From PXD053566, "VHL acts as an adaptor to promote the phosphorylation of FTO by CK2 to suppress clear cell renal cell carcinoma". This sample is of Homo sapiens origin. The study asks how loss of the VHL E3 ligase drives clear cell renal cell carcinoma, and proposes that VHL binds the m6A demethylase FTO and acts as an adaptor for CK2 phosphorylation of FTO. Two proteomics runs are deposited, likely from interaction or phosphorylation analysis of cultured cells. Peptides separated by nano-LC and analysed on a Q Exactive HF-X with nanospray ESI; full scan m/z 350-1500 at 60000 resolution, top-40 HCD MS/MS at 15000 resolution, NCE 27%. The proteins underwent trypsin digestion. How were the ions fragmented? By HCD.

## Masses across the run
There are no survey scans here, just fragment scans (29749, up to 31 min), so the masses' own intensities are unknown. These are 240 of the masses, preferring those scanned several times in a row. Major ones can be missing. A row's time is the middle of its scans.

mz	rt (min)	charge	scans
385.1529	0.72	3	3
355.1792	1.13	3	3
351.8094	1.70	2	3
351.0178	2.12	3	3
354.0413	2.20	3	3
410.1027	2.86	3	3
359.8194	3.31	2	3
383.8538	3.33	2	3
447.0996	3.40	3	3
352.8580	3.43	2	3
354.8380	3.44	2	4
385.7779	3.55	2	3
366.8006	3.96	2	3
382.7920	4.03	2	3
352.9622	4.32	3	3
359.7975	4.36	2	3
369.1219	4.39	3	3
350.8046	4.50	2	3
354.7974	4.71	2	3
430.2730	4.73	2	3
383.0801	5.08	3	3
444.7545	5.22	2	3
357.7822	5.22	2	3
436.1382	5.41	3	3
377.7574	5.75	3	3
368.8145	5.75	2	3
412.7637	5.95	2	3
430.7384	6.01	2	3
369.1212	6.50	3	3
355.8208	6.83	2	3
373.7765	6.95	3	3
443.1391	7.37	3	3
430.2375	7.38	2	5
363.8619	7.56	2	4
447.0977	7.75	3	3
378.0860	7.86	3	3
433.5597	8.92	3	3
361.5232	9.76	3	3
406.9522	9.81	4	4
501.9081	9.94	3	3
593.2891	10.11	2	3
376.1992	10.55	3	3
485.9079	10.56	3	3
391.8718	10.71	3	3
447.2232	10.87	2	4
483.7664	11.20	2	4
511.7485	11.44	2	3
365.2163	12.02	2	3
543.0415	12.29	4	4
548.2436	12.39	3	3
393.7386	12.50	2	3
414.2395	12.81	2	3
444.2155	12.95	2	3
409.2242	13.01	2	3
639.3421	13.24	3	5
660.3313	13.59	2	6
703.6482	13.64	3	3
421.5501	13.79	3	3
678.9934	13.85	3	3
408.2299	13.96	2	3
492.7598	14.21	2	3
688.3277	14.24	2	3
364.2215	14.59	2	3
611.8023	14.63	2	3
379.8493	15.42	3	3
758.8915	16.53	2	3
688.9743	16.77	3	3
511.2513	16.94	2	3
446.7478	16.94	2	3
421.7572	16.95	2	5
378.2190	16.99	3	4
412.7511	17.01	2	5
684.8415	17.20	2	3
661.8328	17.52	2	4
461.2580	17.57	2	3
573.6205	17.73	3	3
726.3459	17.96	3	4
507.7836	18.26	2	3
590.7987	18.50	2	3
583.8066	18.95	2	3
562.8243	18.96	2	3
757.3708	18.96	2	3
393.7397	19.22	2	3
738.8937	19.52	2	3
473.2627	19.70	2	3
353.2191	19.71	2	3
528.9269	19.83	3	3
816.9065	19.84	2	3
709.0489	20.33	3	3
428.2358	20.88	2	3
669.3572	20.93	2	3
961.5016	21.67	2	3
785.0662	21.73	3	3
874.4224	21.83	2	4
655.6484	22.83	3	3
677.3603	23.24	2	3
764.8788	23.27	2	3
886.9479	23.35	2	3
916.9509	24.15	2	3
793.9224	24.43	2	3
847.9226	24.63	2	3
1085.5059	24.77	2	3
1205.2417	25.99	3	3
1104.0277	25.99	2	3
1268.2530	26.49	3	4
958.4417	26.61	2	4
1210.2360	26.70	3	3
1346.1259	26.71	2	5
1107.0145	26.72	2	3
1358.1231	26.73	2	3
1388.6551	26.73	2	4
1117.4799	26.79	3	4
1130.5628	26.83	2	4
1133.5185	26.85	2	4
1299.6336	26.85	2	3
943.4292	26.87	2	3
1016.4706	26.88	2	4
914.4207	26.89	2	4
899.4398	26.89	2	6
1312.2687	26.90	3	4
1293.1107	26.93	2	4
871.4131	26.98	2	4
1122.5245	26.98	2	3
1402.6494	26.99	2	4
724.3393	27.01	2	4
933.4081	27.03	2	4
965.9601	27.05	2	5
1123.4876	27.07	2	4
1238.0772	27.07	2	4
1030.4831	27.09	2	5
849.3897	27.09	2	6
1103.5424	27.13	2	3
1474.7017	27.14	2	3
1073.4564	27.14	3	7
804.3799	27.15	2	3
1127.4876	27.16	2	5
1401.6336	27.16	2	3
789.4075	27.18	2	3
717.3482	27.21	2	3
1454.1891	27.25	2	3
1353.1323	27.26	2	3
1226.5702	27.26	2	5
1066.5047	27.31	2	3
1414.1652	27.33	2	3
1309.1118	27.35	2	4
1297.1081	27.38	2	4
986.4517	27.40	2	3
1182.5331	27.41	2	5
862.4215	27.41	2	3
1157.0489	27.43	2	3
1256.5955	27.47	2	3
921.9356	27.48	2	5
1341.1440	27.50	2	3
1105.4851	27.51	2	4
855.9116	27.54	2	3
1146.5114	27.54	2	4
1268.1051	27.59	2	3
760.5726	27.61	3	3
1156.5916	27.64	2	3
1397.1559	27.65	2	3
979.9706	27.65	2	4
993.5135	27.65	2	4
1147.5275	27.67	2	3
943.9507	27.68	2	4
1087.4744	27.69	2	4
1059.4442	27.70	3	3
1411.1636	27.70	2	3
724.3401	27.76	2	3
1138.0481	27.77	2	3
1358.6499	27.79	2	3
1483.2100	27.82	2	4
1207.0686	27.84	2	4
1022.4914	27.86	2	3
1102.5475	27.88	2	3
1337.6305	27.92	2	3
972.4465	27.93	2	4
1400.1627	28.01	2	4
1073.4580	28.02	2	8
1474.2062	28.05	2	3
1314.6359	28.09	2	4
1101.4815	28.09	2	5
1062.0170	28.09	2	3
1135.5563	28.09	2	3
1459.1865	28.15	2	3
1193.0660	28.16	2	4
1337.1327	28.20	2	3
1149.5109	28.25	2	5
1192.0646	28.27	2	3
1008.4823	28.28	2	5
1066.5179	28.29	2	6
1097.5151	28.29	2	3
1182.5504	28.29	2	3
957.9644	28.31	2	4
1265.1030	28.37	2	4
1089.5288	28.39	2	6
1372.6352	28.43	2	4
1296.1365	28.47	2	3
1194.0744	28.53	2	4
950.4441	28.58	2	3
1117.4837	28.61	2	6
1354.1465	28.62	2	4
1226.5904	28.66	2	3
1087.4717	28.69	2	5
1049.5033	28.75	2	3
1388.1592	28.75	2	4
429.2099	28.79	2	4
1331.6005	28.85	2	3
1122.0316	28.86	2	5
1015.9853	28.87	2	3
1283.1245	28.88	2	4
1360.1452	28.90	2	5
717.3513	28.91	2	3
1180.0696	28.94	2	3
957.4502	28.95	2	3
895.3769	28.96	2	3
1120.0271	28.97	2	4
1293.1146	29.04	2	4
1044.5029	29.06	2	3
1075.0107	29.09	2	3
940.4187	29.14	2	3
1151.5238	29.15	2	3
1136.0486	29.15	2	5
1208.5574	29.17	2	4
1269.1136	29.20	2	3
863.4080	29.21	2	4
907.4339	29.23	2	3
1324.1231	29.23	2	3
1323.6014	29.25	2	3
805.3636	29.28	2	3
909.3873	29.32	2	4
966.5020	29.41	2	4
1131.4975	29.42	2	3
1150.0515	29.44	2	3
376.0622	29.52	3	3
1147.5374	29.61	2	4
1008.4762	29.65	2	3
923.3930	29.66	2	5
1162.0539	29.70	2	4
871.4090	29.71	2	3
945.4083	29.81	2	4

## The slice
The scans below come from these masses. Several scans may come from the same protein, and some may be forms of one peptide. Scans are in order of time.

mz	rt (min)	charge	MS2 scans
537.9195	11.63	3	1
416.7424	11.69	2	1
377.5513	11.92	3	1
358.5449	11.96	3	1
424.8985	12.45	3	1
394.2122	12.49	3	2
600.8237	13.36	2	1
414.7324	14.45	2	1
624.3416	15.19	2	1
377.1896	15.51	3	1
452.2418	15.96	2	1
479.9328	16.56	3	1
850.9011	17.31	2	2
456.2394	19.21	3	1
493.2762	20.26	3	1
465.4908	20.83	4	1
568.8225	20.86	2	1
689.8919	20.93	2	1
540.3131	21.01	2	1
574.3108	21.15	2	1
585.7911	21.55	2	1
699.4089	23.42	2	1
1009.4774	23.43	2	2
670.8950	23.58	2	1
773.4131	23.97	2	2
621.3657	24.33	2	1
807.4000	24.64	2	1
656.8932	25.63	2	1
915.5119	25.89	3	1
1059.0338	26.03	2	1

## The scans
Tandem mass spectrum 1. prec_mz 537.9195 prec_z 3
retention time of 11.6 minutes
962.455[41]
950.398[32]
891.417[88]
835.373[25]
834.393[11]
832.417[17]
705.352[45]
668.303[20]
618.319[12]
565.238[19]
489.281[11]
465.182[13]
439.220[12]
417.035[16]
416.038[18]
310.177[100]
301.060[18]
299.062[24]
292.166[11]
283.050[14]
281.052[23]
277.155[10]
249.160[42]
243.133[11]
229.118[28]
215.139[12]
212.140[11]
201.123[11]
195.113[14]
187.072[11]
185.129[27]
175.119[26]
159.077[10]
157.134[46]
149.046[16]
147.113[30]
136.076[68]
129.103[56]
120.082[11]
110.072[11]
ID: YLAADKDGNVTC(cam)ER
Confidence in the match: 0.90
Source protein: Fascin (FSCN1, Q16658)
Peak assignments:
| m/z | ion |
|---|---|
| 136.076 | Y immonium |
| 249.160 | a2 |
| 950.398 | y8 |
| 175.119 | y1 |
| 835.373 | y7 |
| 668.303 | y12 2+ |
| 565.238 | y4 |
| 834.393 | b8 |
| 277.155 | b2 |

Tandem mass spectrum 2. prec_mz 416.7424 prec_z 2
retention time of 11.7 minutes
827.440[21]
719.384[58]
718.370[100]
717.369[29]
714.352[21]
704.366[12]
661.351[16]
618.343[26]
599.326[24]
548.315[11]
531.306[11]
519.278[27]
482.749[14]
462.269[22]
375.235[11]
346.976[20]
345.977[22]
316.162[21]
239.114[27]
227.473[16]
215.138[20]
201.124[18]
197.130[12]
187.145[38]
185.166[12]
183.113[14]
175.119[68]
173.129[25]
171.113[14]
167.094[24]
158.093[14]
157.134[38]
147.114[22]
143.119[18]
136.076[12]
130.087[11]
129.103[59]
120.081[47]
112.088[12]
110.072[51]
ID: ITVTPSSK
Confidence in the match: 0.75
Source protein: BOS complex subunit NOMO1 (NOMO1, Q15155) (or a close relative), if the peptide is right
Peak assignments:
| m/z | ion |
|---|---|
| 129.103 | y1-H2O |
| 719.384 | y7 |
| 187.145 | a2 |
| 519.278 | y5 |
| 618.343 | y6 |
| 147.114 | y1 |
| 215.138 | b2 |
| 197.130 | b2-H2O |
| 130.087 | y1-NH3 |

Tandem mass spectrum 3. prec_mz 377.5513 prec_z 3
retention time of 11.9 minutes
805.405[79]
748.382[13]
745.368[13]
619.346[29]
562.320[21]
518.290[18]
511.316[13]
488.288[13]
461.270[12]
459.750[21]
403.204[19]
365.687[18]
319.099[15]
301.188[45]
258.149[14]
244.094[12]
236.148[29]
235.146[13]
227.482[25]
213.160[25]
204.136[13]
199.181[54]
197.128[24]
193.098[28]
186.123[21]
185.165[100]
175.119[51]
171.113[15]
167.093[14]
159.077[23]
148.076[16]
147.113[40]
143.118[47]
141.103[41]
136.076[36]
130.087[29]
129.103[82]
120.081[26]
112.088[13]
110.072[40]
ID: VLLGE(cam)TGKEK
Confidence in the match: 0.50
Other candidates: VLLGETGK(cam)EK (confidence 0.10); VLLGETGKE(cam)K (confidence 0.10)
Positional isomers that this scan does not fully resolve.
Source protein: Small ribosomal subunit protein uS17 (RPS11, P62280), if the peptide is right
Peak assignments (top candidate):
| m/z | ion |
|---|---|
| 185.165 | a2 |
| 129.103 | y1-H2O |
| 805.405 | y7 |
| 147.113 | y1 |
| 130.087 | y1-NH3 |
| 213.160 | b2 |
| 562.320 | y5 |
| 459.750 | y8 2+ |
| 403.204 | y7 2+ |
| 365.687 | y6-H2O 2+ |
| 258.149 | y2-H2O |
| 748.382 | y6 |
| 461.270 | y4 |

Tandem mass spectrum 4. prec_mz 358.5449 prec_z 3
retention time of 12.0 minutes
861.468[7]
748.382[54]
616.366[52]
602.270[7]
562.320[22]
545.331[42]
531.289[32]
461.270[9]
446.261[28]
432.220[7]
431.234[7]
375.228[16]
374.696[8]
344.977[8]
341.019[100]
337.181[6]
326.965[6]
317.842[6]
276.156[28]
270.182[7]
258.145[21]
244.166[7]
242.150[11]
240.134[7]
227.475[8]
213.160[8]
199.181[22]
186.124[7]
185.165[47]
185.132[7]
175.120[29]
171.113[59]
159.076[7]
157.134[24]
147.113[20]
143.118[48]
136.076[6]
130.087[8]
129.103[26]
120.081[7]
ID: VLLGETGKEK
Confidence in the match: 0.99
Source protein: Small ribosomal subunit protein uS17 (RPS11, P62280)
Peak assignments:
| m/z | ion |
|---|---|
| 748.382 | y7 |
| 185.165 | a2 |
| 276.156 | y2 |
| 129.103 | y1-H2O |
| 562.320 | y5 |
| 258.145 | y2-H2O |
| 147.113 | y1 |
| 461.270 | y4 |
| 374.696 | y7 2+ |
| 213.160 | b2 |
| 130.087 | y1-NH3 |
| 861.468 | y8 |
| 431.234 | y8 2+ |
| 337.181 | y6-H2O 2+ |

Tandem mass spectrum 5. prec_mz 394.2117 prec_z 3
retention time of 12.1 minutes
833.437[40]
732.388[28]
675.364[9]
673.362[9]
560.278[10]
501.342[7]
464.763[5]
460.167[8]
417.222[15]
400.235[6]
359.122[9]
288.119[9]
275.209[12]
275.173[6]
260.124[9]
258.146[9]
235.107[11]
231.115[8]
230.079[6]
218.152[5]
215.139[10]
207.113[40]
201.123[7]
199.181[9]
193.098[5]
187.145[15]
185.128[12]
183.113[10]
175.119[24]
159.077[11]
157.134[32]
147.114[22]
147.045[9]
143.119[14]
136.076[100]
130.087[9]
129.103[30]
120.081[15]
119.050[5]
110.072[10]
ID: YALTGD(cam)EVKK
Confidence in the match: 0.45
Other candidates: YALTGDE(cam)VKK (confidence 0.25)
Positional isomers that this scan does not fully resolve.
Source protein: Small ribosomal subunit protein eS4, X isoform (RPS4X, P62701) (or a close relative), if the peptide is right
Peak assignments (top candidate):
| m/z | ion |
|---|---|
| 136.076 | Y immonium |
| 207.113 | a2 |
| 833.437 | y7 |
| 157.134 | internal-AL-CO |
| 129.103 | y1-H2O |
| 732.388 | y6 |
| 147.114 | y1 |
| 187.145 | internal-LT-CO |
| 417.222 | y7 2+ |
| 185.128 | internal-AL |
| 275.209 | y2 |
| 235.107 | b2 |
| 159.077 | internal-TG |
| 215.139 | internal-LT |
| 130.087 | y1-NH3 |
| 675.364 | y5 |
| 359.122 | internal-GD(cam)E |
| 460.167 | internal-TGD(cam)E |
| 230.079 | internal-GD(cam) |
| 464.763 | y8-H2O 2+ |

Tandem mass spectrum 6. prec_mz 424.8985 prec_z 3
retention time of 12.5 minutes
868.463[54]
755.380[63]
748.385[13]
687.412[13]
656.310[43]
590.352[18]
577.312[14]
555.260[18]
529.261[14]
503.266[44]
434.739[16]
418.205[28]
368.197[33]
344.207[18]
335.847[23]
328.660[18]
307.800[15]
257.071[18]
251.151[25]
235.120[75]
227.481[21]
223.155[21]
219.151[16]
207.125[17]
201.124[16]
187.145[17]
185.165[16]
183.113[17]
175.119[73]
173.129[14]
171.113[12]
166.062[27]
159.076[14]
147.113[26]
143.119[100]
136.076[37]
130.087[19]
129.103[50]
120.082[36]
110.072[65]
ID: GIPHLVTHD(cam)AR
Confidence in the match: 0.70
Source protein: Small ribosomal subunit protein eS4, X isoform (RPS4X, P62701) (or a close relative), if the peptide is right
Peak assignments:
| m/z | ion |
|---|---|
| 143.119 | a2 |
| 235.120 | internal-PH |
| 175.119 | y1 |
| 110.072 | H immonium |
| 755.380 | y6 |
| 868.463 | y7 |
| 503.266 | y8 2+ |
| 656.310 | y5 |
| 368.197 | y9 3+ |
| 418.205 | y3 |
| 251.151 | internal-HL |
| 335.847 | y8 3+ |
| 223.155 | internal-HL-CO |
| 328.660 | y5 2+ |
| 555.260 | y4 |
| 183.113 | internal-VT-H2O |
| 207.125 | internal-PH-CO |
| 201.124 | internal-VT |
| 434.739 | y7 2+ |
| 173.129 | internal-VT-CO |
| 171.113 | b2 |

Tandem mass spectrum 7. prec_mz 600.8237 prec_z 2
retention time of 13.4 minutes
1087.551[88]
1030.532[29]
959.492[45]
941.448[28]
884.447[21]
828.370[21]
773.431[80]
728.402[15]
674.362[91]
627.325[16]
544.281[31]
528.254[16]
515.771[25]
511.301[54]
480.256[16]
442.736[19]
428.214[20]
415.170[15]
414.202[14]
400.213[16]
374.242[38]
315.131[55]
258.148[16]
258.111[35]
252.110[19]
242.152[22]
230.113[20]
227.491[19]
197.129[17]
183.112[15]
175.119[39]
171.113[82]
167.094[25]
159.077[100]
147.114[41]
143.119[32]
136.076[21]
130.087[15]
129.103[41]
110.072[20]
ID: IGAE(cam)VYHNLK
Confidence in the match: 0.90
Source protein: Alpha-enolase (ENO1, P06733)
Peak assignments:
| m/z | ion |
|---|---|
| 674.362 | y5 |
| 1087.551 | y9 |
| 171.113 | b2 |
| 773.431 | y6 |
| 315.131 | internal-GAE(cam) |
| 511.301 | y4 |
| 959.492 | y7 |
| 147.114 | y1 |
| 129.103 | y1-H2O |
| 374.242 | y3 |
| 258.111 | internal-AE(cam) |
| 143.119 | a2 |
| 544.281 | y9 2+ |
| 1030.532 | y8 |
| 941.448 | b8 |
| 515.771 | y8 2+ |
| 242.152 | b3 |
| 136.076 | Y immonium |
| 110.072 | H immonium |
| 428.214 | b4 |
| 230.113 | internal-AE(cam)-CO |
| 252.110 | internal-HN |
| 480.256 | y7 2+ |
| 528.254 | internal-YHNL |
| 130.087 | y1-NH3 |
| 415.170 | internal-YHN |
| 414.202 | b7 2+ |

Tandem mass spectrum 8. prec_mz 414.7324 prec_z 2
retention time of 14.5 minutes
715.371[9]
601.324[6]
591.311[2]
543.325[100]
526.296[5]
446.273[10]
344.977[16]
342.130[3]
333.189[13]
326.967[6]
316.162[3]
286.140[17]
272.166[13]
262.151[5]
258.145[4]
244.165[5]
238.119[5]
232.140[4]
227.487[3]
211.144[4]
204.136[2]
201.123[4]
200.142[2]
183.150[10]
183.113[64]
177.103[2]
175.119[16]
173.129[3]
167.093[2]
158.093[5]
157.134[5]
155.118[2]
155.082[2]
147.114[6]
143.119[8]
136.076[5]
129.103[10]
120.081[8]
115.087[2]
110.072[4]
ID: LD(cam)PITGR
Confidence in the match: 0.85
Source protein: Heterogeneous nuclear ribonucleoprotein D0 (HNRNPD, Q14103)
Peak assignments:
| m/z | ion |
|---|---|
| 543.325 | y5 |
| 286.140 | b2 |
| 175.119 | y1 |
| 272.166 | y5 2+ |
| 333.189 | y3 |
| 446.273 | y4 |
| 183.150 | internal-PI-CO |
| 715.371 | y6 |
| 158.093 | y1-NH3 |
| 526.296 | y5-NH3 |
| 211.144 | internal-PI |
| 232.140 | y2 |
| 258.145 | a2 |
| 316.162 | y3-NH3 |

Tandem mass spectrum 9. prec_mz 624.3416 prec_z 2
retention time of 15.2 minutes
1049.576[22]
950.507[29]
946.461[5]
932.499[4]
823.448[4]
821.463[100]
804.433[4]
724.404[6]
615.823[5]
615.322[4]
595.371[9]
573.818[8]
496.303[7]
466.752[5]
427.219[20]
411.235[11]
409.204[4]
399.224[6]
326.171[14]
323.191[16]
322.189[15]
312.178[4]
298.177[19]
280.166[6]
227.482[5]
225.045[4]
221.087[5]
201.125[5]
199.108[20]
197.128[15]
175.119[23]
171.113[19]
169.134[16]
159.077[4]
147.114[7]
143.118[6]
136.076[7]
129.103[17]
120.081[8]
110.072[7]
ID: TPVEPEVAIHR
Confidence in the match: 0.99
Source protein: Small ribosomal subunit protein uS10 (RPS20, P60866)
Peak assignments:
| m/z | ion |
|---|---|
| 821.463 | y7 |
| 950.507 | y8 |
| 175.119 | y1 |
| 1049.576 | y9 |
| 199.108 | b2 |
| 427.219 | b4 |
| 298.177 | b3 |
| 171.113 | a2 |
| 169.134 | internal-PV-CO |
| 197.128 | internal-PV |
| 322.189 | internal-AIH |
| 326.171 | internal-PVE |
| 411.235 | y7 2+ |
| 595.371 | y5 |
| 573.818 | y10 2+ |
| 110.072 | H immonium |
| 496.303 | y4 |
| 280.166 | b3-H2O |
| 399.224 | a4 |
| 615.823 | prec-NH3 2+ |
| 466.752 | y8-H2O 2+ |
| 804.433 | y7-NH3 |
| 312.178 | y2 |
| 932.499 | y8-H2O |

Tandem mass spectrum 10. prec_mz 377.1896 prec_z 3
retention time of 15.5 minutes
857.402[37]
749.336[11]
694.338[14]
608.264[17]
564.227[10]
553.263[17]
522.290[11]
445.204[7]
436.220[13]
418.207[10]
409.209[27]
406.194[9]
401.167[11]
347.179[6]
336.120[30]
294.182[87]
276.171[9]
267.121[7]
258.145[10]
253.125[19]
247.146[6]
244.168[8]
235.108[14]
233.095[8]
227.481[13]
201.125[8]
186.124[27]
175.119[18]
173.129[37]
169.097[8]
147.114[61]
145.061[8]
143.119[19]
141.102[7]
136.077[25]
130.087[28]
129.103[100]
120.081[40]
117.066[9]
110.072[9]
ID: SGKYD(cam)LDFK
Confidence in the match: 0.90
Source protein: Alpha-enolase (ENO1, P06733)
Peak assignments:
| m/z | ion |
|---|---|
| 129.103 | y1-H2O |
| 294.182 | y2 |
| 147.114 | y1 |
| 120.081 | F immonium |
| 857.402 | y6 |
| 336.120 | internal-YD(cam) |
| 130.087 | y1-NH3 |
| 186.124 | internal-GK |
| 409.209 | y3 |
| 136.077 | Y immonium |
| 608.264 | b5 |
| 694.338 | y5 |
| 436.220 | b4 |
| 401.167 | internal-D(cam)LD |
| 522.290 | y4 |
| 564.227 | internal-YD(cam)LD |
| 418.207 | b4-H2O |
| 117.066 | a2 |
| 276.171 | y2-H2O |
| 145.061 | b2 |

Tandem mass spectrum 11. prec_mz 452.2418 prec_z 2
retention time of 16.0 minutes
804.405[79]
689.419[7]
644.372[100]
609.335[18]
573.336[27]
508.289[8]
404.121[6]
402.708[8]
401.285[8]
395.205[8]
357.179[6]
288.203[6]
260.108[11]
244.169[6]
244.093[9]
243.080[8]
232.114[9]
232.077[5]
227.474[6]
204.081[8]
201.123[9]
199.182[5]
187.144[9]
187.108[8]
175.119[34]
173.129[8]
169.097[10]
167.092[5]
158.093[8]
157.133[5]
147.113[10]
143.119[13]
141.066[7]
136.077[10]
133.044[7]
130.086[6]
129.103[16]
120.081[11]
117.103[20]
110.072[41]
ID: VC(cam)AD(cam)LIR
Confidence in the match: 0.90
Source protein: Small ribosomal subunit protein uS10 (RPS20, P60866)
Peak assignments:
| m/z | ion |
|---|---|
| 644.372 | y5 |
| 804.405 | y6 |
| 175.119 | y1 |
| 573.336 | y4 |
| 260.108 | b2 |
| 244.093 | internal-AD(cam) |
| 232.114 | a2 |
| 204.081 | internal-C(cam)A-CO |
| 158.093 | y1-NH3 |
| 401.285 | y3 |
| 402.708 | y6 2+ |
| 133.044 | C(cam) immonium |
| 357.179 | internal-AD(cam)L |
| 288.203 | y2 |
| 404.121 | internal-C(cam)AD(cam) |
| 232.077 | internal-C(cam)A |

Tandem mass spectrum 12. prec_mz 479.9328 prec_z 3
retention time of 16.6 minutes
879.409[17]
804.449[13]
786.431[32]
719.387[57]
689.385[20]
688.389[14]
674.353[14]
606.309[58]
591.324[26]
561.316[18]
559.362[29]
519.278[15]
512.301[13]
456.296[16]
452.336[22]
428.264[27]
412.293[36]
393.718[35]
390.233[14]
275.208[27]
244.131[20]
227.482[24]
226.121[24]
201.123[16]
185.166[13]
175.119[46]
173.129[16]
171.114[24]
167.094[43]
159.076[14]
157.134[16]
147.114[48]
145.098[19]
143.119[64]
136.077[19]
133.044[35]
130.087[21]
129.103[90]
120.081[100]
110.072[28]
ID: KAVLFC(cam)LSEDKK
Confidence in the match: 0.99
Source protein: Cofilin-1 (CFL1, P23528)
Peak assignments:
| m/z | ion |
|---|---|
| 120.081 | F immonium |
| 129.103 | y1-H2O |
| 606.309 | y5 |
| 719.387 | b6 |
| 147.114 | y1 |
| 412.293 | b4 |
| 133.044 | C(cam) immonium |
| 559.362 | b5 |
| 275.208 | y2 |
| 130.087 | y1-NH3 |
| 879.409 | y7 |
| 519.278 | y4 |
| 390.233 | y3 |

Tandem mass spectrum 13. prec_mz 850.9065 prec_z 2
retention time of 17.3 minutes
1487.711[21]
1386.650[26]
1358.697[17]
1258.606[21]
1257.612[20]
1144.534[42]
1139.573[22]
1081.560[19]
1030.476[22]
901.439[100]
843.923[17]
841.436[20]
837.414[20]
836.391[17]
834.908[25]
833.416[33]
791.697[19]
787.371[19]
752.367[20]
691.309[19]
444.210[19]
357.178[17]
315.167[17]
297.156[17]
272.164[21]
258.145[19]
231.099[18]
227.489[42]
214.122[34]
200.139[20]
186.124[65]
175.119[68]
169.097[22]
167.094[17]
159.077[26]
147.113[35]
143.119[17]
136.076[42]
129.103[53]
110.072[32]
ID: NVTELNEPLSNEE(cam)R
Confidence in the match: 0.35
Other candidates: NVTELNEPLSNE(cam)ER (confidence 0.35)
Positional isomers that this scan does not fully resolve.
Source protein: 14-3-3 protein gamma (YWHAG, P61981), if the peptide is right
Peak assignments (top candidate):
| m/z | ion |
|---|---|
| 901.439 | y7 |
| 175.119 | y1 |
| 186.124 | a2 |
| 1144.534 | y9 |
| 214.122 | b2 |
| 1386.650 | y11 |
| 1030.476 | y8 |
| 1258.606 | y10 isotope |
| 1487.711 | y12 |
| 1257.612 | y10 |
| 444.210 | b4 |
| 787.371 | y6-NH3 |
| 691.309 | y5 |
| 231.099 | internal-TE |
| 357.178 | internal-ELN |
| 315.167 | b3 |
| 297.156 | b3-H2O |

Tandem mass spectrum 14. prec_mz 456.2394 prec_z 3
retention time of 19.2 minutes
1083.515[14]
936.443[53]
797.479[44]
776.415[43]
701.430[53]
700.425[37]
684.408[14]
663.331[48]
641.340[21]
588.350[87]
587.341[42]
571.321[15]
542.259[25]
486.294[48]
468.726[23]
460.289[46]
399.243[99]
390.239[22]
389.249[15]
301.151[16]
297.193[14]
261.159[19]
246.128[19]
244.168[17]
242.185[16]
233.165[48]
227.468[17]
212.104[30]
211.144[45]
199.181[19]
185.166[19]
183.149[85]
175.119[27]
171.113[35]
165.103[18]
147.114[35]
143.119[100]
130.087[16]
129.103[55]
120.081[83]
ID: AVLFC(cam)LSE(cam)DKK
Confidence in the match: 0.60
Other candidates: AVLFC(cam)LSED(cam)KK (confidence 0.10)
Positional isomers that this scan does not fully resolve.
Source protein: Cofilin-1 (CFL1, P23528), if the peptide is right
Peak assignments (top candidate):
| m/z | ion |
|---|---|
| 143.119 | a2 |
| 120.081 | F immonium |
| 129.103 | y1-H2O |
| 936.443 | y7 |
| 663.331 | y5 |
| 776.415 | y6 |
| 147.114 | y1 |
| 171.113 | b2 |
| 542.259 | y8 2+ |
| 468.726 | y7 2+ |
| 390.239 | y3 |
| 130.087 | y1-NH3 |
| 1083.515 | y8 |

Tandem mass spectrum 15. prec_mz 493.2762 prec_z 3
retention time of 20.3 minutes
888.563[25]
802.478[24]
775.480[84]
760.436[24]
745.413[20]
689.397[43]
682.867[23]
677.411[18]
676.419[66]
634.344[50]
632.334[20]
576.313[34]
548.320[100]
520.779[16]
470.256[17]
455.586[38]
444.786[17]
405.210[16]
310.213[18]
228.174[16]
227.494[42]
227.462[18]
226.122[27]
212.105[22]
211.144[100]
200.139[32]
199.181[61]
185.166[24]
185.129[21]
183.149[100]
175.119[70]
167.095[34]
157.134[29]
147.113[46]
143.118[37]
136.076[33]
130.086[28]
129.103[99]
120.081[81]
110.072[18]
ID: LPNLTH(cam)LNLSGNK
Confidence in the match: 0.90
Source protein: Acidic leucine-rich nuclear phosphoprotein 32 family member B (ANP32B, Q92688)
Peak assignments:
| m/z | ion |
|---|---|
| 211.144 | b2 |
| 183.149 | a2 |
| 129.103 | y1-H2O |
| 634.344 | y11 2+ |
| 147.113 | y1 |
| 130.086 | y1-NH3 |
| 682.867 | y12 2+ |
| 745.413 | y7 |
| 632.334 | y6 |
| 110.072 | H immonium |
| 470.256 | y8 2+ |
| 520.779 | y9 2+ |
| 405.210 | y4 |

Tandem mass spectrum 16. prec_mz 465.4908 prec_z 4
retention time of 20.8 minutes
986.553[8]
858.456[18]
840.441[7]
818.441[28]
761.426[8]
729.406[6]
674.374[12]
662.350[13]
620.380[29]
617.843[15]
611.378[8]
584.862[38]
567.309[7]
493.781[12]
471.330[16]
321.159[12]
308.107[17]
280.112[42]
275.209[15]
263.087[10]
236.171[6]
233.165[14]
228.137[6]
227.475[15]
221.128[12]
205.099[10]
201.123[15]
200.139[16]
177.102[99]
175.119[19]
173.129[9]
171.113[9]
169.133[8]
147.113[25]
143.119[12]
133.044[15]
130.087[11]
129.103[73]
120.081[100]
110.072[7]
ID: GFC(cam)FITFKEEEPVKK
Confidence in the match: 0.99
Source protein: Heterogeneous nuclear ribonucleoprotein D0 (HNRNPD, Q14103)
Peak assignments:
| m/z | ion |
|---|---|
| 120.081 | F immonium |
| 177.102 | a2 |
| 129.103 | y1-H2O |
| 280.112 | internal-FC(cam)-CO |
| 147.113 | y1 |
| 858.456 | y7 |
| 308.107 | internal-FC(cam) |
| 471.330 | y4 |
| 275.209 | y2 |
| 617.843 | y10 2+ |
| 133.044 | C(cam) immonium |
| 674.374 | y11 2+ |
| 493.781 | y8 2+ |
| 130.087 | y1-NH3 |
| 205.099 | b2 |
| 986.553 | y8 |
| 840.441 | y7-H2O |
| 567.309 | y9 2+ |
| 236.171 | y4 2+ |
| 729.406 | y6 |

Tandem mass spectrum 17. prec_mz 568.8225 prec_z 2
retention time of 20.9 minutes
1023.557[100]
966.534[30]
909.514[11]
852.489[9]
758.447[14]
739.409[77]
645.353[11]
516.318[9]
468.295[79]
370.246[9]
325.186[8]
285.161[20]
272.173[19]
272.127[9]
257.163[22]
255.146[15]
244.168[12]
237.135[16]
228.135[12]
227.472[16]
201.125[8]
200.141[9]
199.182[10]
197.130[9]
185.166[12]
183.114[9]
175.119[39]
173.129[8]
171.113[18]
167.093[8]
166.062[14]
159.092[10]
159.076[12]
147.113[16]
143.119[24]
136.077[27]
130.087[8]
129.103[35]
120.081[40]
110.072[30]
ID: IGGGID(cam)VPVPR
Confidence in the match: 0.75
Source protein: Far upstream element-binding protein 2 (KHSRP, Q92945), if the peptide is right
Peak assignments:
| m/z | ion |
|---|---|
| 1023.557 | y10 |
| 468.295 | y4 |
| 739.409 | y6 |
| 175.119 | y1 |
| 966.534 | y9 |
| 143.119 | a2 |
| 257.163 | a4 |
| 285.161 | b4 |
| 272.173 | y2 |
| 171.113 | b2 |
| 255.146 | y2-NH3 |
| 228.135 | b3 |
| 909.514 | y8 |
| 200.141 | a3 |
| 852.489 | y7 |
| 197.130 | internal-VP |
| 272.127 | internal-D(cam)V |

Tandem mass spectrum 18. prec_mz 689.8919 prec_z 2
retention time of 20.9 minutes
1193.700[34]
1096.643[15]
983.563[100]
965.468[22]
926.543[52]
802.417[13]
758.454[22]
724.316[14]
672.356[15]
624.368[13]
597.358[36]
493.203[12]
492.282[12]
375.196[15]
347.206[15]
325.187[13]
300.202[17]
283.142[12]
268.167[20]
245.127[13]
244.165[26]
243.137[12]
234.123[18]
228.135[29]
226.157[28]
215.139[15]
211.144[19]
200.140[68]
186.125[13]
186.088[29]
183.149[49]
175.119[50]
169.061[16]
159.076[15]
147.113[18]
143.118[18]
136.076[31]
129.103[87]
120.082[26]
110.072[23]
ID: GQPLGPAGVQVSLR
Confidence in the match: 0.90
Source protein: BOS complex subunit NOMO1 (NOMO1, Q15155) (or a close relative)
Peak assignments:
| m/z | ion |
|---|---|
| 983.563 | y10 |
| 926.543 | y9 |
| 175.119 | y1 |
| 597.358 | y12 2+ |
| 1193.700 | y12 |
| 186.088 | b2 |
| 228.135 | internal-AGV |
| 758.454 | y7 |
| 268.167 | internal-PLG |
| 169.061 | b2-NH3 |
| 1096.643 | y11 |
| 325.187 | internal-PAGV |
| 492.282 | y10 2+ |
| 283.142 | b3 |

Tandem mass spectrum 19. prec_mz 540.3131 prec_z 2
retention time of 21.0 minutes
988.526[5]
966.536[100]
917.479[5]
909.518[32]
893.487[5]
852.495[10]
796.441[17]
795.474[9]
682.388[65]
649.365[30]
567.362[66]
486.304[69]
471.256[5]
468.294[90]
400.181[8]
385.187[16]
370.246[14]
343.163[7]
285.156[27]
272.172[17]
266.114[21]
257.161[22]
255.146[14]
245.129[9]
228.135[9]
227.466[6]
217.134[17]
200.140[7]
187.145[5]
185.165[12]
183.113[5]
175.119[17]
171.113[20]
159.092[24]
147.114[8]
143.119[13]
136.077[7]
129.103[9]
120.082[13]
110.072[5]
ID: IGGGIDVPVPR
Confidence in the match: 0.99
Source protein: Far upstream element-binding protein 2 (KHSRP, Q92945)
Peak assignments:
| m/z | ion |
|---|---|
| 966.536 | y10 |
| 468.294 | y4 |
| 567.362 | y5 |
| 682.388 | y6 |
| 909.518 | y9 |
| 285.156 | b4 |
| 257.161 | a4 |
| 171.113 | b2 |
| 175.119 | y1 |
| 272.172 | y2 |
| 255.146 | y2-NH3 |
| 143.119 | a2 |
| 852.495 | y8 |
| 795.474 | y7 |
| 228.135 | b3 |
| 200.140 | a3 |
| 343.163 | internal-GGID |
Probable second peptide in the scan: EGPFYPTLR, 2+, precursor 540.28. Ions: y4 486.304, y5 649.365, y6 796.441, y7 893.487

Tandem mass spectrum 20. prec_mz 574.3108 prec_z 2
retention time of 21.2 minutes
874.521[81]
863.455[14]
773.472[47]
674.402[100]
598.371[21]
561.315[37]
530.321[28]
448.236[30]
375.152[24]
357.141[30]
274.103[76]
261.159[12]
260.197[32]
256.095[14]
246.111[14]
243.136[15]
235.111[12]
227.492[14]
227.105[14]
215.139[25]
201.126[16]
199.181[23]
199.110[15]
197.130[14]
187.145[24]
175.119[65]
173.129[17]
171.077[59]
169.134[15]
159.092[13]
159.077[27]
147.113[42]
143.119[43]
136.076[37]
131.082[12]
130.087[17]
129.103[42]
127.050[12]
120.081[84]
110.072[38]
ID: (cam)-TDTVLILC(cam)R
Confidence in the match: 0.65
Other candidates: TD(cam)TVLILC(cam)R (confidence 0.20)
Positional isomers that this scan does not fully resolve.
Source protein: Calcyclin-binding protein (CACYBP, Q9HB71)
Peak assignments (top candidate):
| m/z | ion |
|---|---|
| 674.402 | y5 |
| 874.521 | y7 |
| 274.103 | b2 |
| 175.119 | y1 |
| 773.472 | y6 |
| 561.315 | y4 |
| 357.141 | b3-H2O |
| 448.236 | y3 |
| 159.077 | b1 |
| 375.152 | b3 |
| 173.129 | internal-TV-CO |
| 201.126 | internal-TV |
| 256.095 | b2-H2O |
| 246.111 | a2 |
| 131.082 | a1 |

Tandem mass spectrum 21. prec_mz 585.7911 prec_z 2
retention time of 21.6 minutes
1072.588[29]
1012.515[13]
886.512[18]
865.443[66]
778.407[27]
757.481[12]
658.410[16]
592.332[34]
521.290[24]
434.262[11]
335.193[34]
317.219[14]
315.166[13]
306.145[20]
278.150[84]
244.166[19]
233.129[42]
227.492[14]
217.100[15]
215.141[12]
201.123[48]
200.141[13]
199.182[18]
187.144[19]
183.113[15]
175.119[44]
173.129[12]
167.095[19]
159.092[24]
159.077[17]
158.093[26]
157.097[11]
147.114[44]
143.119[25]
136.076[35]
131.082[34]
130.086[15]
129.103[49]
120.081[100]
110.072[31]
ID: (cam)-TFSWASVTSK
Confidence in the match: 0.80
Source protein: Ras GTPase-activating protein-binding protein 1 (G3BP1, Q13283), if the peptide is right
Peak assignments:
| m/z | ion |
|---|---|
| 120.081 | F immonium |
| 278.150 | a2 |
| 865.443 | y8 |
| 129.103 | y1-H2O |
| 201.123 | internal-VT |
| 147.114 | y1 |
| 335.193 | y3 |
| 131.082 | a1 |
| 592.332 | y6 |
| 778.407 | y7 |
| 521.290 | y5 |
| 159.092 | W immonium |
| 306.145 | b2 |
| 159.077 | b1 |
| 130.086 | y1-NH3 |
| 183.113 | internal-VT-H2O |
| 1012.515 | y9 |
| 173.129 | internal-VT-CO |
| 434.262 | y4 |

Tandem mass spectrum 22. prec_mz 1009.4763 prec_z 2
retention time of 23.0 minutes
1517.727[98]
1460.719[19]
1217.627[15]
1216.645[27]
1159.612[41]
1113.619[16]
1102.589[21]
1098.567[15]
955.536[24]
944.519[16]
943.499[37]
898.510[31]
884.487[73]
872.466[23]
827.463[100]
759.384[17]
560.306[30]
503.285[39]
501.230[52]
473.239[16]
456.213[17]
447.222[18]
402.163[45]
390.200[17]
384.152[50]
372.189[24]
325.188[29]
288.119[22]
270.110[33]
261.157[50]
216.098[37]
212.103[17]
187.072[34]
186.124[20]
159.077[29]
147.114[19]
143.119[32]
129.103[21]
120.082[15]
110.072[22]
ID: DATNVGD(cam)EGGFAPNILENK
Confidence in the match: 0.45
Other candidates: DATNVGDE(cam)GGFAPNILENK (confidence 0.25)
Positional isomers that this scan does not fully resolve.
Source protein: Alpha-enolase (ENO1, P06733), if the peptide is right
Peak assignments (top candidate):
| m/z | ion |
|---|---|
| 827.463 | y7 |
| 1517.727 | y14 |
| 501.230 | b5 |
| 384.152 | b4-H2O |
| 261.157 | y2 |
| 402.163 | b4 |
| 1159.612 | y11 |
| 503.285 | y4 |
| 216.098 | internal-TN |
| 187.072 | b2 |
| 270.110 | b3-H2O |
| 898.510 | y8 |
| 325.188 | internal-PNI |
| 159.077 | a2 |
| 372.189 | y3-H2O |
| 288.119 | b3 |
| 129.103 | y1-H2O |
| 1102.589 | y10 |
| 147.114 | y1 |
| 1460.719 | y13 |
| 390.200 | y3 |
| 212.103 | internal-PN |
| 473.239 | a5 |
| 120.082 | F immonium |

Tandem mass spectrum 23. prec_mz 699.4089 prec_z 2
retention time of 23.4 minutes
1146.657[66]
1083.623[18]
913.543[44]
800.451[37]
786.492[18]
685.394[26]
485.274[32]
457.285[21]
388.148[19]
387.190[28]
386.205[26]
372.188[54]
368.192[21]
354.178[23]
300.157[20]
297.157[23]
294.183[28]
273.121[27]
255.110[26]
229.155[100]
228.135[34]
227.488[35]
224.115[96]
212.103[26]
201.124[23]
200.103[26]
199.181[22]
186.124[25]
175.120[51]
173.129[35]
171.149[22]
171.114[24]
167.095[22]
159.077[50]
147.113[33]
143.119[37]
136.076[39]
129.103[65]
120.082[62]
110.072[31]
ID: LGGSAVISLE(cam)GKPL
Confidence in the match: 0.65
Other candidates: LGGSAVISLEGK(cam)PL (confidence 0.05)
Positional isomers that this scan does not fully resolve.
Source protein: Cofilin-1 (CFL1, P23528), if the peptide is right
Peak assignments (top candidate):
| m/z | ion |
|---|---|
| 229.155 | y2 |
| 372.188 | internal-E(cam)GK |
| 913.543 | y8 |
| 143.119 | a2 |
| 800.451 | y7 |
| 228.135 | b3 |
| 485.274 | b6 |
| 387.190 | internal-SLE(cam) |
| 273.121 | internal-GGSA |
| 685.394 | b8 |
| 386.205 | b5 |
| 171.114 | b2 |
| 297.157 | b4-H2O |
| 354.178 | internal-E(cam)GK-H2O |
| 368.192 | b5-H2O |

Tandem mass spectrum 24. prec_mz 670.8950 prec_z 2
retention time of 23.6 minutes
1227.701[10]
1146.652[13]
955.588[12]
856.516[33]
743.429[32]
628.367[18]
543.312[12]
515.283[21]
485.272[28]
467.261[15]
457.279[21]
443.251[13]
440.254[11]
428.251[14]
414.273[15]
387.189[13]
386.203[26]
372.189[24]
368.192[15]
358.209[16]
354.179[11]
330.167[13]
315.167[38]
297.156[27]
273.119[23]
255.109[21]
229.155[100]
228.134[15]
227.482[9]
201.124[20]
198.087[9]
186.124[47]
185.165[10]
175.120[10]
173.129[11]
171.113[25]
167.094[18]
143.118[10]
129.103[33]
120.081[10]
ID: LGGSAVISLEGKPL
Confidence in the match: 0.99
Source protein: Cofilin-1 (CFL1, P23528)
Peak assignments:
| m/z | ion |
|---|---|
| 229.155 | y2 |
| 186.124 | internal-GK |
| 315.167 | b4 |
| 856.516 | y8 |
| 743.429 | y7 |
| 485.272 | b6 |
| 297.156 | b4-H2O |
| 386.203 | b5 |
| 171.113 | b2 |
| 273.119 | internal-GGSA |
| 457.279 | a6 |
| 201.124 | internal-IS |
| 358.209 | a5 |
| 228.134 | b3 |
| 467.261 | b6-H2O |
| 368.192 | b5-H2O |
| 414.273 | y4 |
| 428.251 | internal-LEGK |
| 330.167 | internal-SLE |
| 387.189 | internal-SLEG |
| 443.251 | internal-ISLE |
| 955.588 | y9 |
| 543.312 | y5 |
| 173.129 | internal-IS-CO |
| 143.118 | a2 |
| 1227.701 | y13 |

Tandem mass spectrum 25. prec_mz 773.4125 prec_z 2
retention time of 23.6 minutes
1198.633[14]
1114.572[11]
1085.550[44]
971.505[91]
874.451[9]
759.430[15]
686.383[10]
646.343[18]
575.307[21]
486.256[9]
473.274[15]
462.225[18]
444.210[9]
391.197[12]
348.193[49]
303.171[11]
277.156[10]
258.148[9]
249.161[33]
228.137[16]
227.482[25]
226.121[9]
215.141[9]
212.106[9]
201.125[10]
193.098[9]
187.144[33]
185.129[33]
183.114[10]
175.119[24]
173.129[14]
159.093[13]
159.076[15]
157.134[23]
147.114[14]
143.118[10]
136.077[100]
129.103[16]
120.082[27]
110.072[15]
ID: LAYINPDLALE(cam)EK
Confidence in the match: 0.65
Other candidates: LAYINPDLALEE(cam)K (confidence 0.05)
Positional isomers that this scan does not fully resolve.
Source protein: Stress-induced-phosphoprotein 1 (STIP1, P31948), if the peptide is right
Peak assignments (top candidate):
| m/z | ion |
|---|---|
| 136.077 | Y immonium |
| 348.193 | b3 |
| 1085.550 | y9 |
| 185.129 | b2 |
| 249.161 | internal-YI-CO |
| 157.134 | a2 |
| 575.307 | y4 |
| 462.225 | y3 |
| 646.343 | y5 |
| 228.137 | internal-IN |
| 129.103 | y1-H2O |
| 759.430 | y6 |
| 1198.633 | y10 |
| 147.114 | y1 |
| 391.197 | internal-YIN |
| 277.156 | internal-YI |
| 874.451 | y7 |
| 486.256 | y8 2+ |
| 258.148 | y2-H2O |
| 212.106 | internal-NP |
| 444.210 | y3-H2O |

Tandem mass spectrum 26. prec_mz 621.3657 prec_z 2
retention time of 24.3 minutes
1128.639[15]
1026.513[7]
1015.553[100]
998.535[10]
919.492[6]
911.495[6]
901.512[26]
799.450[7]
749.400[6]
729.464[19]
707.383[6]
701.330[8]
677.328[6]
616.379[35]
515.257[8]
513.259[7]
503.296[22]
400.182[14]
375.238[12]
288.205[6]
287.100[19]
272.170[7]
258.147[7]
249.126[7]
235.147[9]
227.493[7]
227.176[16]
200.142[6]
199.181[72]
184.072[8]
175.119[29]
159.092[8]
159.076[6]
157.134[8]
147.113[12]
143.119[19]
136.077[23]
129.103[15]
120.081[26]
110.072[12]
ID: IIND(cam)LLQSLR
Confidence in the match: 0.90
Source protein: Far upstream element-binding protein 2 (KHSRP, Q92945)
Peak assignments:
| m/z | ion |
|---|---|
| 1015.553 | y8 |
| 199.181 | a2 |
| 616.379 | y5 |
| 175.119 | y1 |
| 901.512 | y7 |
| 503.296 | y4 |
| 287.100 | internal-ND(cam) |
| 729.464 | y6 |
| 227.176 | b2 |
| 1128.639 | y9 |
| 400.182 | internal-IND(cam) |
| 375.238 | y3 |
| 998.535 | y8-NH3 |
| 288.205 | y2 |

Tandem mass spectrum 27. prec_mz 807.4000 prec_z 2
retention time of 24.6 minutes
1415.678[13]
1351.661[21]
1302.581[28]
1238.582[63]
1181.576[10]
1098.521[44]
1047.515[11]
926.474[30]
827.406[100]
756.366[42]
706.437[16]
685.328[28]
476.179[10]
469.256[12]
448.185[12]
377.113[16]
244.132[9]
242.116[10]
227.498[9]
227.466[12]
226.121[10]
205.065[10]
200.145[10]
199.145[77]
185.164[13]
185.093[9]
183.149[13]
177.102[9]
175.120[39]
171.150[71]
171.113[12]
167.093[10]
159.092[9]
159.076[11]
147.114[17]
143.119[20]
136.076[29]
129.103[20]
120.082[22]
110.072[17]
ID: VVIGM(ox)D(cam)VAASEFFR
Confidence in the match: 0.90
Source protein: Alpha-enolase (ENO1, P06733)
Peak assignments:
| m/z | ion |
|---|---|
| 827.406 | y7 |
| 199.145 | b2 |
| 171.150 | a2 |
| 1238.582 | y11-CH4SO |
| 1098.521 | y9 |
| 756.366 | y6 |
| 175.120 | y1 |
| 926.474 | y8 |
| 685.328 | y5 |
| 1302.581 | y11 |
| 120.082 | F immonium |
| 1351.661 | y12-CH4SO |
| 143.119 | internal-IG-CO |
| 377.113 | internal-GM(ox)D(cam) |
| 469.256 | y3 |
| 171.113 | internal-IG |
| 159.076 | internal-AS |
| 205.065 | internal-GM(ox) |
| 476.179 | internal-GM(ox)D(cam)V |

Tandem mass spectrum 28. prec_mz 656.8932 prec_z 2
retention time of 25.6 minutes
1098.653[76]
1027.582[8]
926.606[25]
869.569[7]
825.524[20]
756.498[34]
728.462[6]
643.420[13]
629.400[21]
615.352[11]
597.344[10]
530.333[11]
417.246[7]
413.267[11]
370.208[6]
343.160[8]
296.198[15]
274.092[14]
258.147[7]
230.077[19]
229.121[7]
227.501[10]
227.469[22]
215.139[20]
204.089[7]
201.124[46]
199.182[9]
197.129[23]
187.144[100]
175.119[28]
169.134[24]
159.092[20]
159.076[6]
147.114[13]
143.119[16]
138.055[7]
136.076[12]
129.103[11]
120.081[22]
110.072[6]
ID: TID(cam)GILLLIER
Confidence in the match: 0.75
Source protein: Cullin-4B (CUL4B, Q13620) (or a close relative), if the peptide is right
Peak assignments:
| m/z | ion |
|---|---|
| 187.144 | a2 |
| 1098.653 | y9 |
| 756.498 | y6 |
| 175.119 | y1 |
| 926.606 | y8 |
| 197.129 | b2-H2O |
| 215.139 | b2 |
| 230.077 | internal-D(cam)G |
| 643.420 | y5 |
| 530.333 | y4 |
| 343.160 | internal-ID(cam)G |
| 417.246 | y3 |

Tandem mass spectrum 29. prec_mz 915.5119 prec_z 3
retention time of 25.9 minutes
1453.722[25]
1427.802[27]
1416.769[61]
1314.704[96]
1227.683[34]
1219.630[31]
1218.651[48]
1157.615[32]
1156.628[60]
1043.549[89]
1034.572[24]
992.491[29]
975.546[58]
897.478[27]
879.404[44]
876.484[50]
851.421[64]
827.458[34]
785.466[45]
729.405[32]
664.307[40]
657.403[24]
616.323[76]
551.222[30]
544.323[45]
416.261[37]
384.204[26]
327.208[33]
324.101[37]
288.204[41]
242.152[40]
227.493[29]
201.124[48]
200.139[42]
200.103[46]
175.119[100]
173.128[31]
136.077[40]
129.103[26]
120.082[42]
ID: AQLVVIAHD(cam)VDPIELVVFLPALC(cam)R
Confidence in the match: 0.15
Other candidates: AQLVVIAH(cam)DVDPIELVVFLPALC(cam)R (confidence 0.15); AQLVVIAHDVD(cam)PIELVVFLPALC(cam)R (confidence 0.10)
Positional isomers that this scan does not fully resolve.
Source protein: Large ribosomal subunit protein eL8 (RPL7A, P62424), if the peptide is right
Peak assignments (top candidate):
| m/z | ion |
|---|---|
| 175.119 | y1 |
| 616.323 | y5 |
| 975.546 | y8 |
| 876.484 | y7 |
| 1218.651 | b11 |
| 200.103 | b2 |
| 120.082 | F immonium |
| 729.405 | y6 |

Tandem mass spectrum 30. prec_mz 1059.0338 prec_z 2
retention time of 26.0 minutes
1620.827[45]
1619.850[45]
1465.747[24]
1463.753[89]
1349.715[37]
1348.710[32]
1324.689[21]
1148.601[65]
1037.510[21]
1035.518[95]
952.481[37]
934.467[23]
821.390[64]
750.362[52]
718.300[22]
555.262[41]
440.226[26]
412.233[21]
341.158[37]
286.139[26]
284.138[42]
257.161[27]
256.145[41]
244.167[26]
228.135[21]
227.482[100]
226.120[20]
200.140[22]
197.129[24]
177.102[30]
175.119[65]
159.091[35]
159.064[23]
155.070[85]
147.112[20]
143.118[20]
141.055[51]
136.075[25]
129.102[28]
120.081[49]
ID: DVPWGVDSLITLAFQD(cam)QR
Confidence in the match: 0.70
Source protein: Fascin (FSCN1, Q16658), if the peptide is right
Peak assignments:
| m/z | ion |
|---|---|
| 1035.518 | y8 |
| 1463.753 | y12 |
| 1148.601 | y9 |
| 175.119 | y1 |
| 821.390 | y6 |
| 750.362 | y5 |
| 120.081 | F immonium |
| 1619.850 | y14 |
| 284.138 | internal-PW |
| 555.262 | b5 |
| 256.145 | internal-PW-CO |
| 1349.715 | b13-H2O |
| 341.158 | internal-PWG |
| 159.091 | W immonium |
| 1348.710 | y11 |
| 440.226 | internal-VPWG |
| 197.129 | internal-VP |
| 934.467 | y7 |

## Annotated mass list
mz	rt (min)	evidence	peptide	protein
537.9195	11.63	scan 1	YLAADKDGNVTC(cam)ER	FSCN1
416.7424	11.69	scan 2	ITVTPSSK (uncertain)	NOMO1 (or a close relative), if the peptide is right
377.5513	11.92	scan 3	VLLGE(cam)TGKEK (uncertain)	RPS11, if the peptide is right
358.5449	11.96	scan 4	VLLGETGKEK	RPS11
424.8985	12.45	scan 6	GIPHLVTHD(cam)AR (uncertain)	RPS4X (or a close relative), if the peptide is right
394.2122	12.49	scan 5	YALTGD(cam)EVKK (only a guess)	RPS4X (or a close relative), if the peptide is right
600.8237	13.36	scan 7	IGAE(cam)VYHNLK	ENO1
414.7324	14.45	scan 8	LD(cam)PITGR	HNRNPD
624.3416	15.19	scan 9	TPVEPEVAIHR	RPS20
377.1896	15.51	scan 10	SGKYD(cam)LDFK	ENO1
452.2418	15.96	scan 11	VC(cam)AD(cam)LIR	RPS20
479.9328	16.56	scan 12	KAVLFC(cam)LSEDKK	CFL1
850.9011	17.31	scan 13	NVTELNEPLSNEE(cam)R (only a guess)	YWHAG, if the peptide is right
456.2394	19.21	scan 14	AVLFC(cam)LSE(cam)DKK (uncertain)	CFL1, if the peptide is right
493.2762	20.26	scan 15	LPNLTH(cam)LNLSGNK	ANP32B
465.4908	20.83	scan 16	GFC(cam)FITFKEEEPVKK	HNRNPD
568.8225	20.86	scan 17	IGGGID(cam)VPVPR (uncertain)	KHSRP, if the peptide is right
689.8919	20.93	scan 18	GQPLGPAGVQVSLR	NOMO1 (or a close relative)
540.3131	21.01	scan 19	IGGGIDVPVPR	KHSRP
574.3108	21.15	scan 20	(cam)-TDTVLILC(cam)R (site uncertain)	CACYBP
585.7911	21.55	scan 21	(cam)-TFSWASVTSK (uncertain)	G3BP1, if the peptide is right
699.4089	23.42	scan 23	LGGSAVISLE(cam)GKPL (uncertain)	CFL1, if the peptide is right
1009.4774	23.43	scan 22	DATNVGD(cam)EGGFAPNILENK (only a guess)	ENO1, if the peptide is right
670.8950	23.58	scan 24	LGGSAVISLEGKPL	CFL1
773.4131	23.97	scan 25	LAYINPDLALE(cam)EK (uncertain)	STIP1, if the peptide is right
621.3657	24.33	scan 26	IIND(cam)LLQSLR	KHSRP
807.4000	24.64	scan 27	VVIGM(ox)D(cam)VAASEFFR	ENO1
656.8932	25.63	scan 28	TID(cam)GILLLIER (uncertain)	CUL4B (or a close relative), if the peptide is right
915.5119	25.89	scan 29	AQLVVIAHD(cam)VDPIELVVFLPALC(cam)R (only a guess)	RPL7A, if the peptide is right
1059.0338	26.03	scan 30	DVPWGVDSLITLAFQD(cam)QR (uncertain)	FSCN1, if the peptide is right

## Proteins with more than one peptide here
- Scans 7, 10 and 27: 3 peptides of Alpha-enolase (ENO1, P06733). These scans cover residues 184-193 and 240-262 of its 434 residues. Scan 22 may belong here too.
- Scans 8 and 16: 2 peptides of Heterogeneous nuclear ribonucleoprotein D0 (HNRNPD, Q14103). These scans cover residues 130-136 and 224-238 of its 355 residues.
- Scans 9 and 11: 2 peptides of Small ribosomal subunit protein uS10 (RPS20, P60866). These scans cover residues 9-19 and 35-41 of its 119 residues.
- Scans 12 and 24: 2 peptides of Cofilin-1 (CFL1, P23528). These scans cover residues 34-45 and 153-166 of its 166 residues. Scans 14 and 23 may belong here too.
- Scans 19 and 26: 2 peptides of Far upstream element-binding protein 2 (KHSRP, Q92945). These scans cover residues 321-331 and 385-394 of its 711 residues. Scan 17 may belong here too.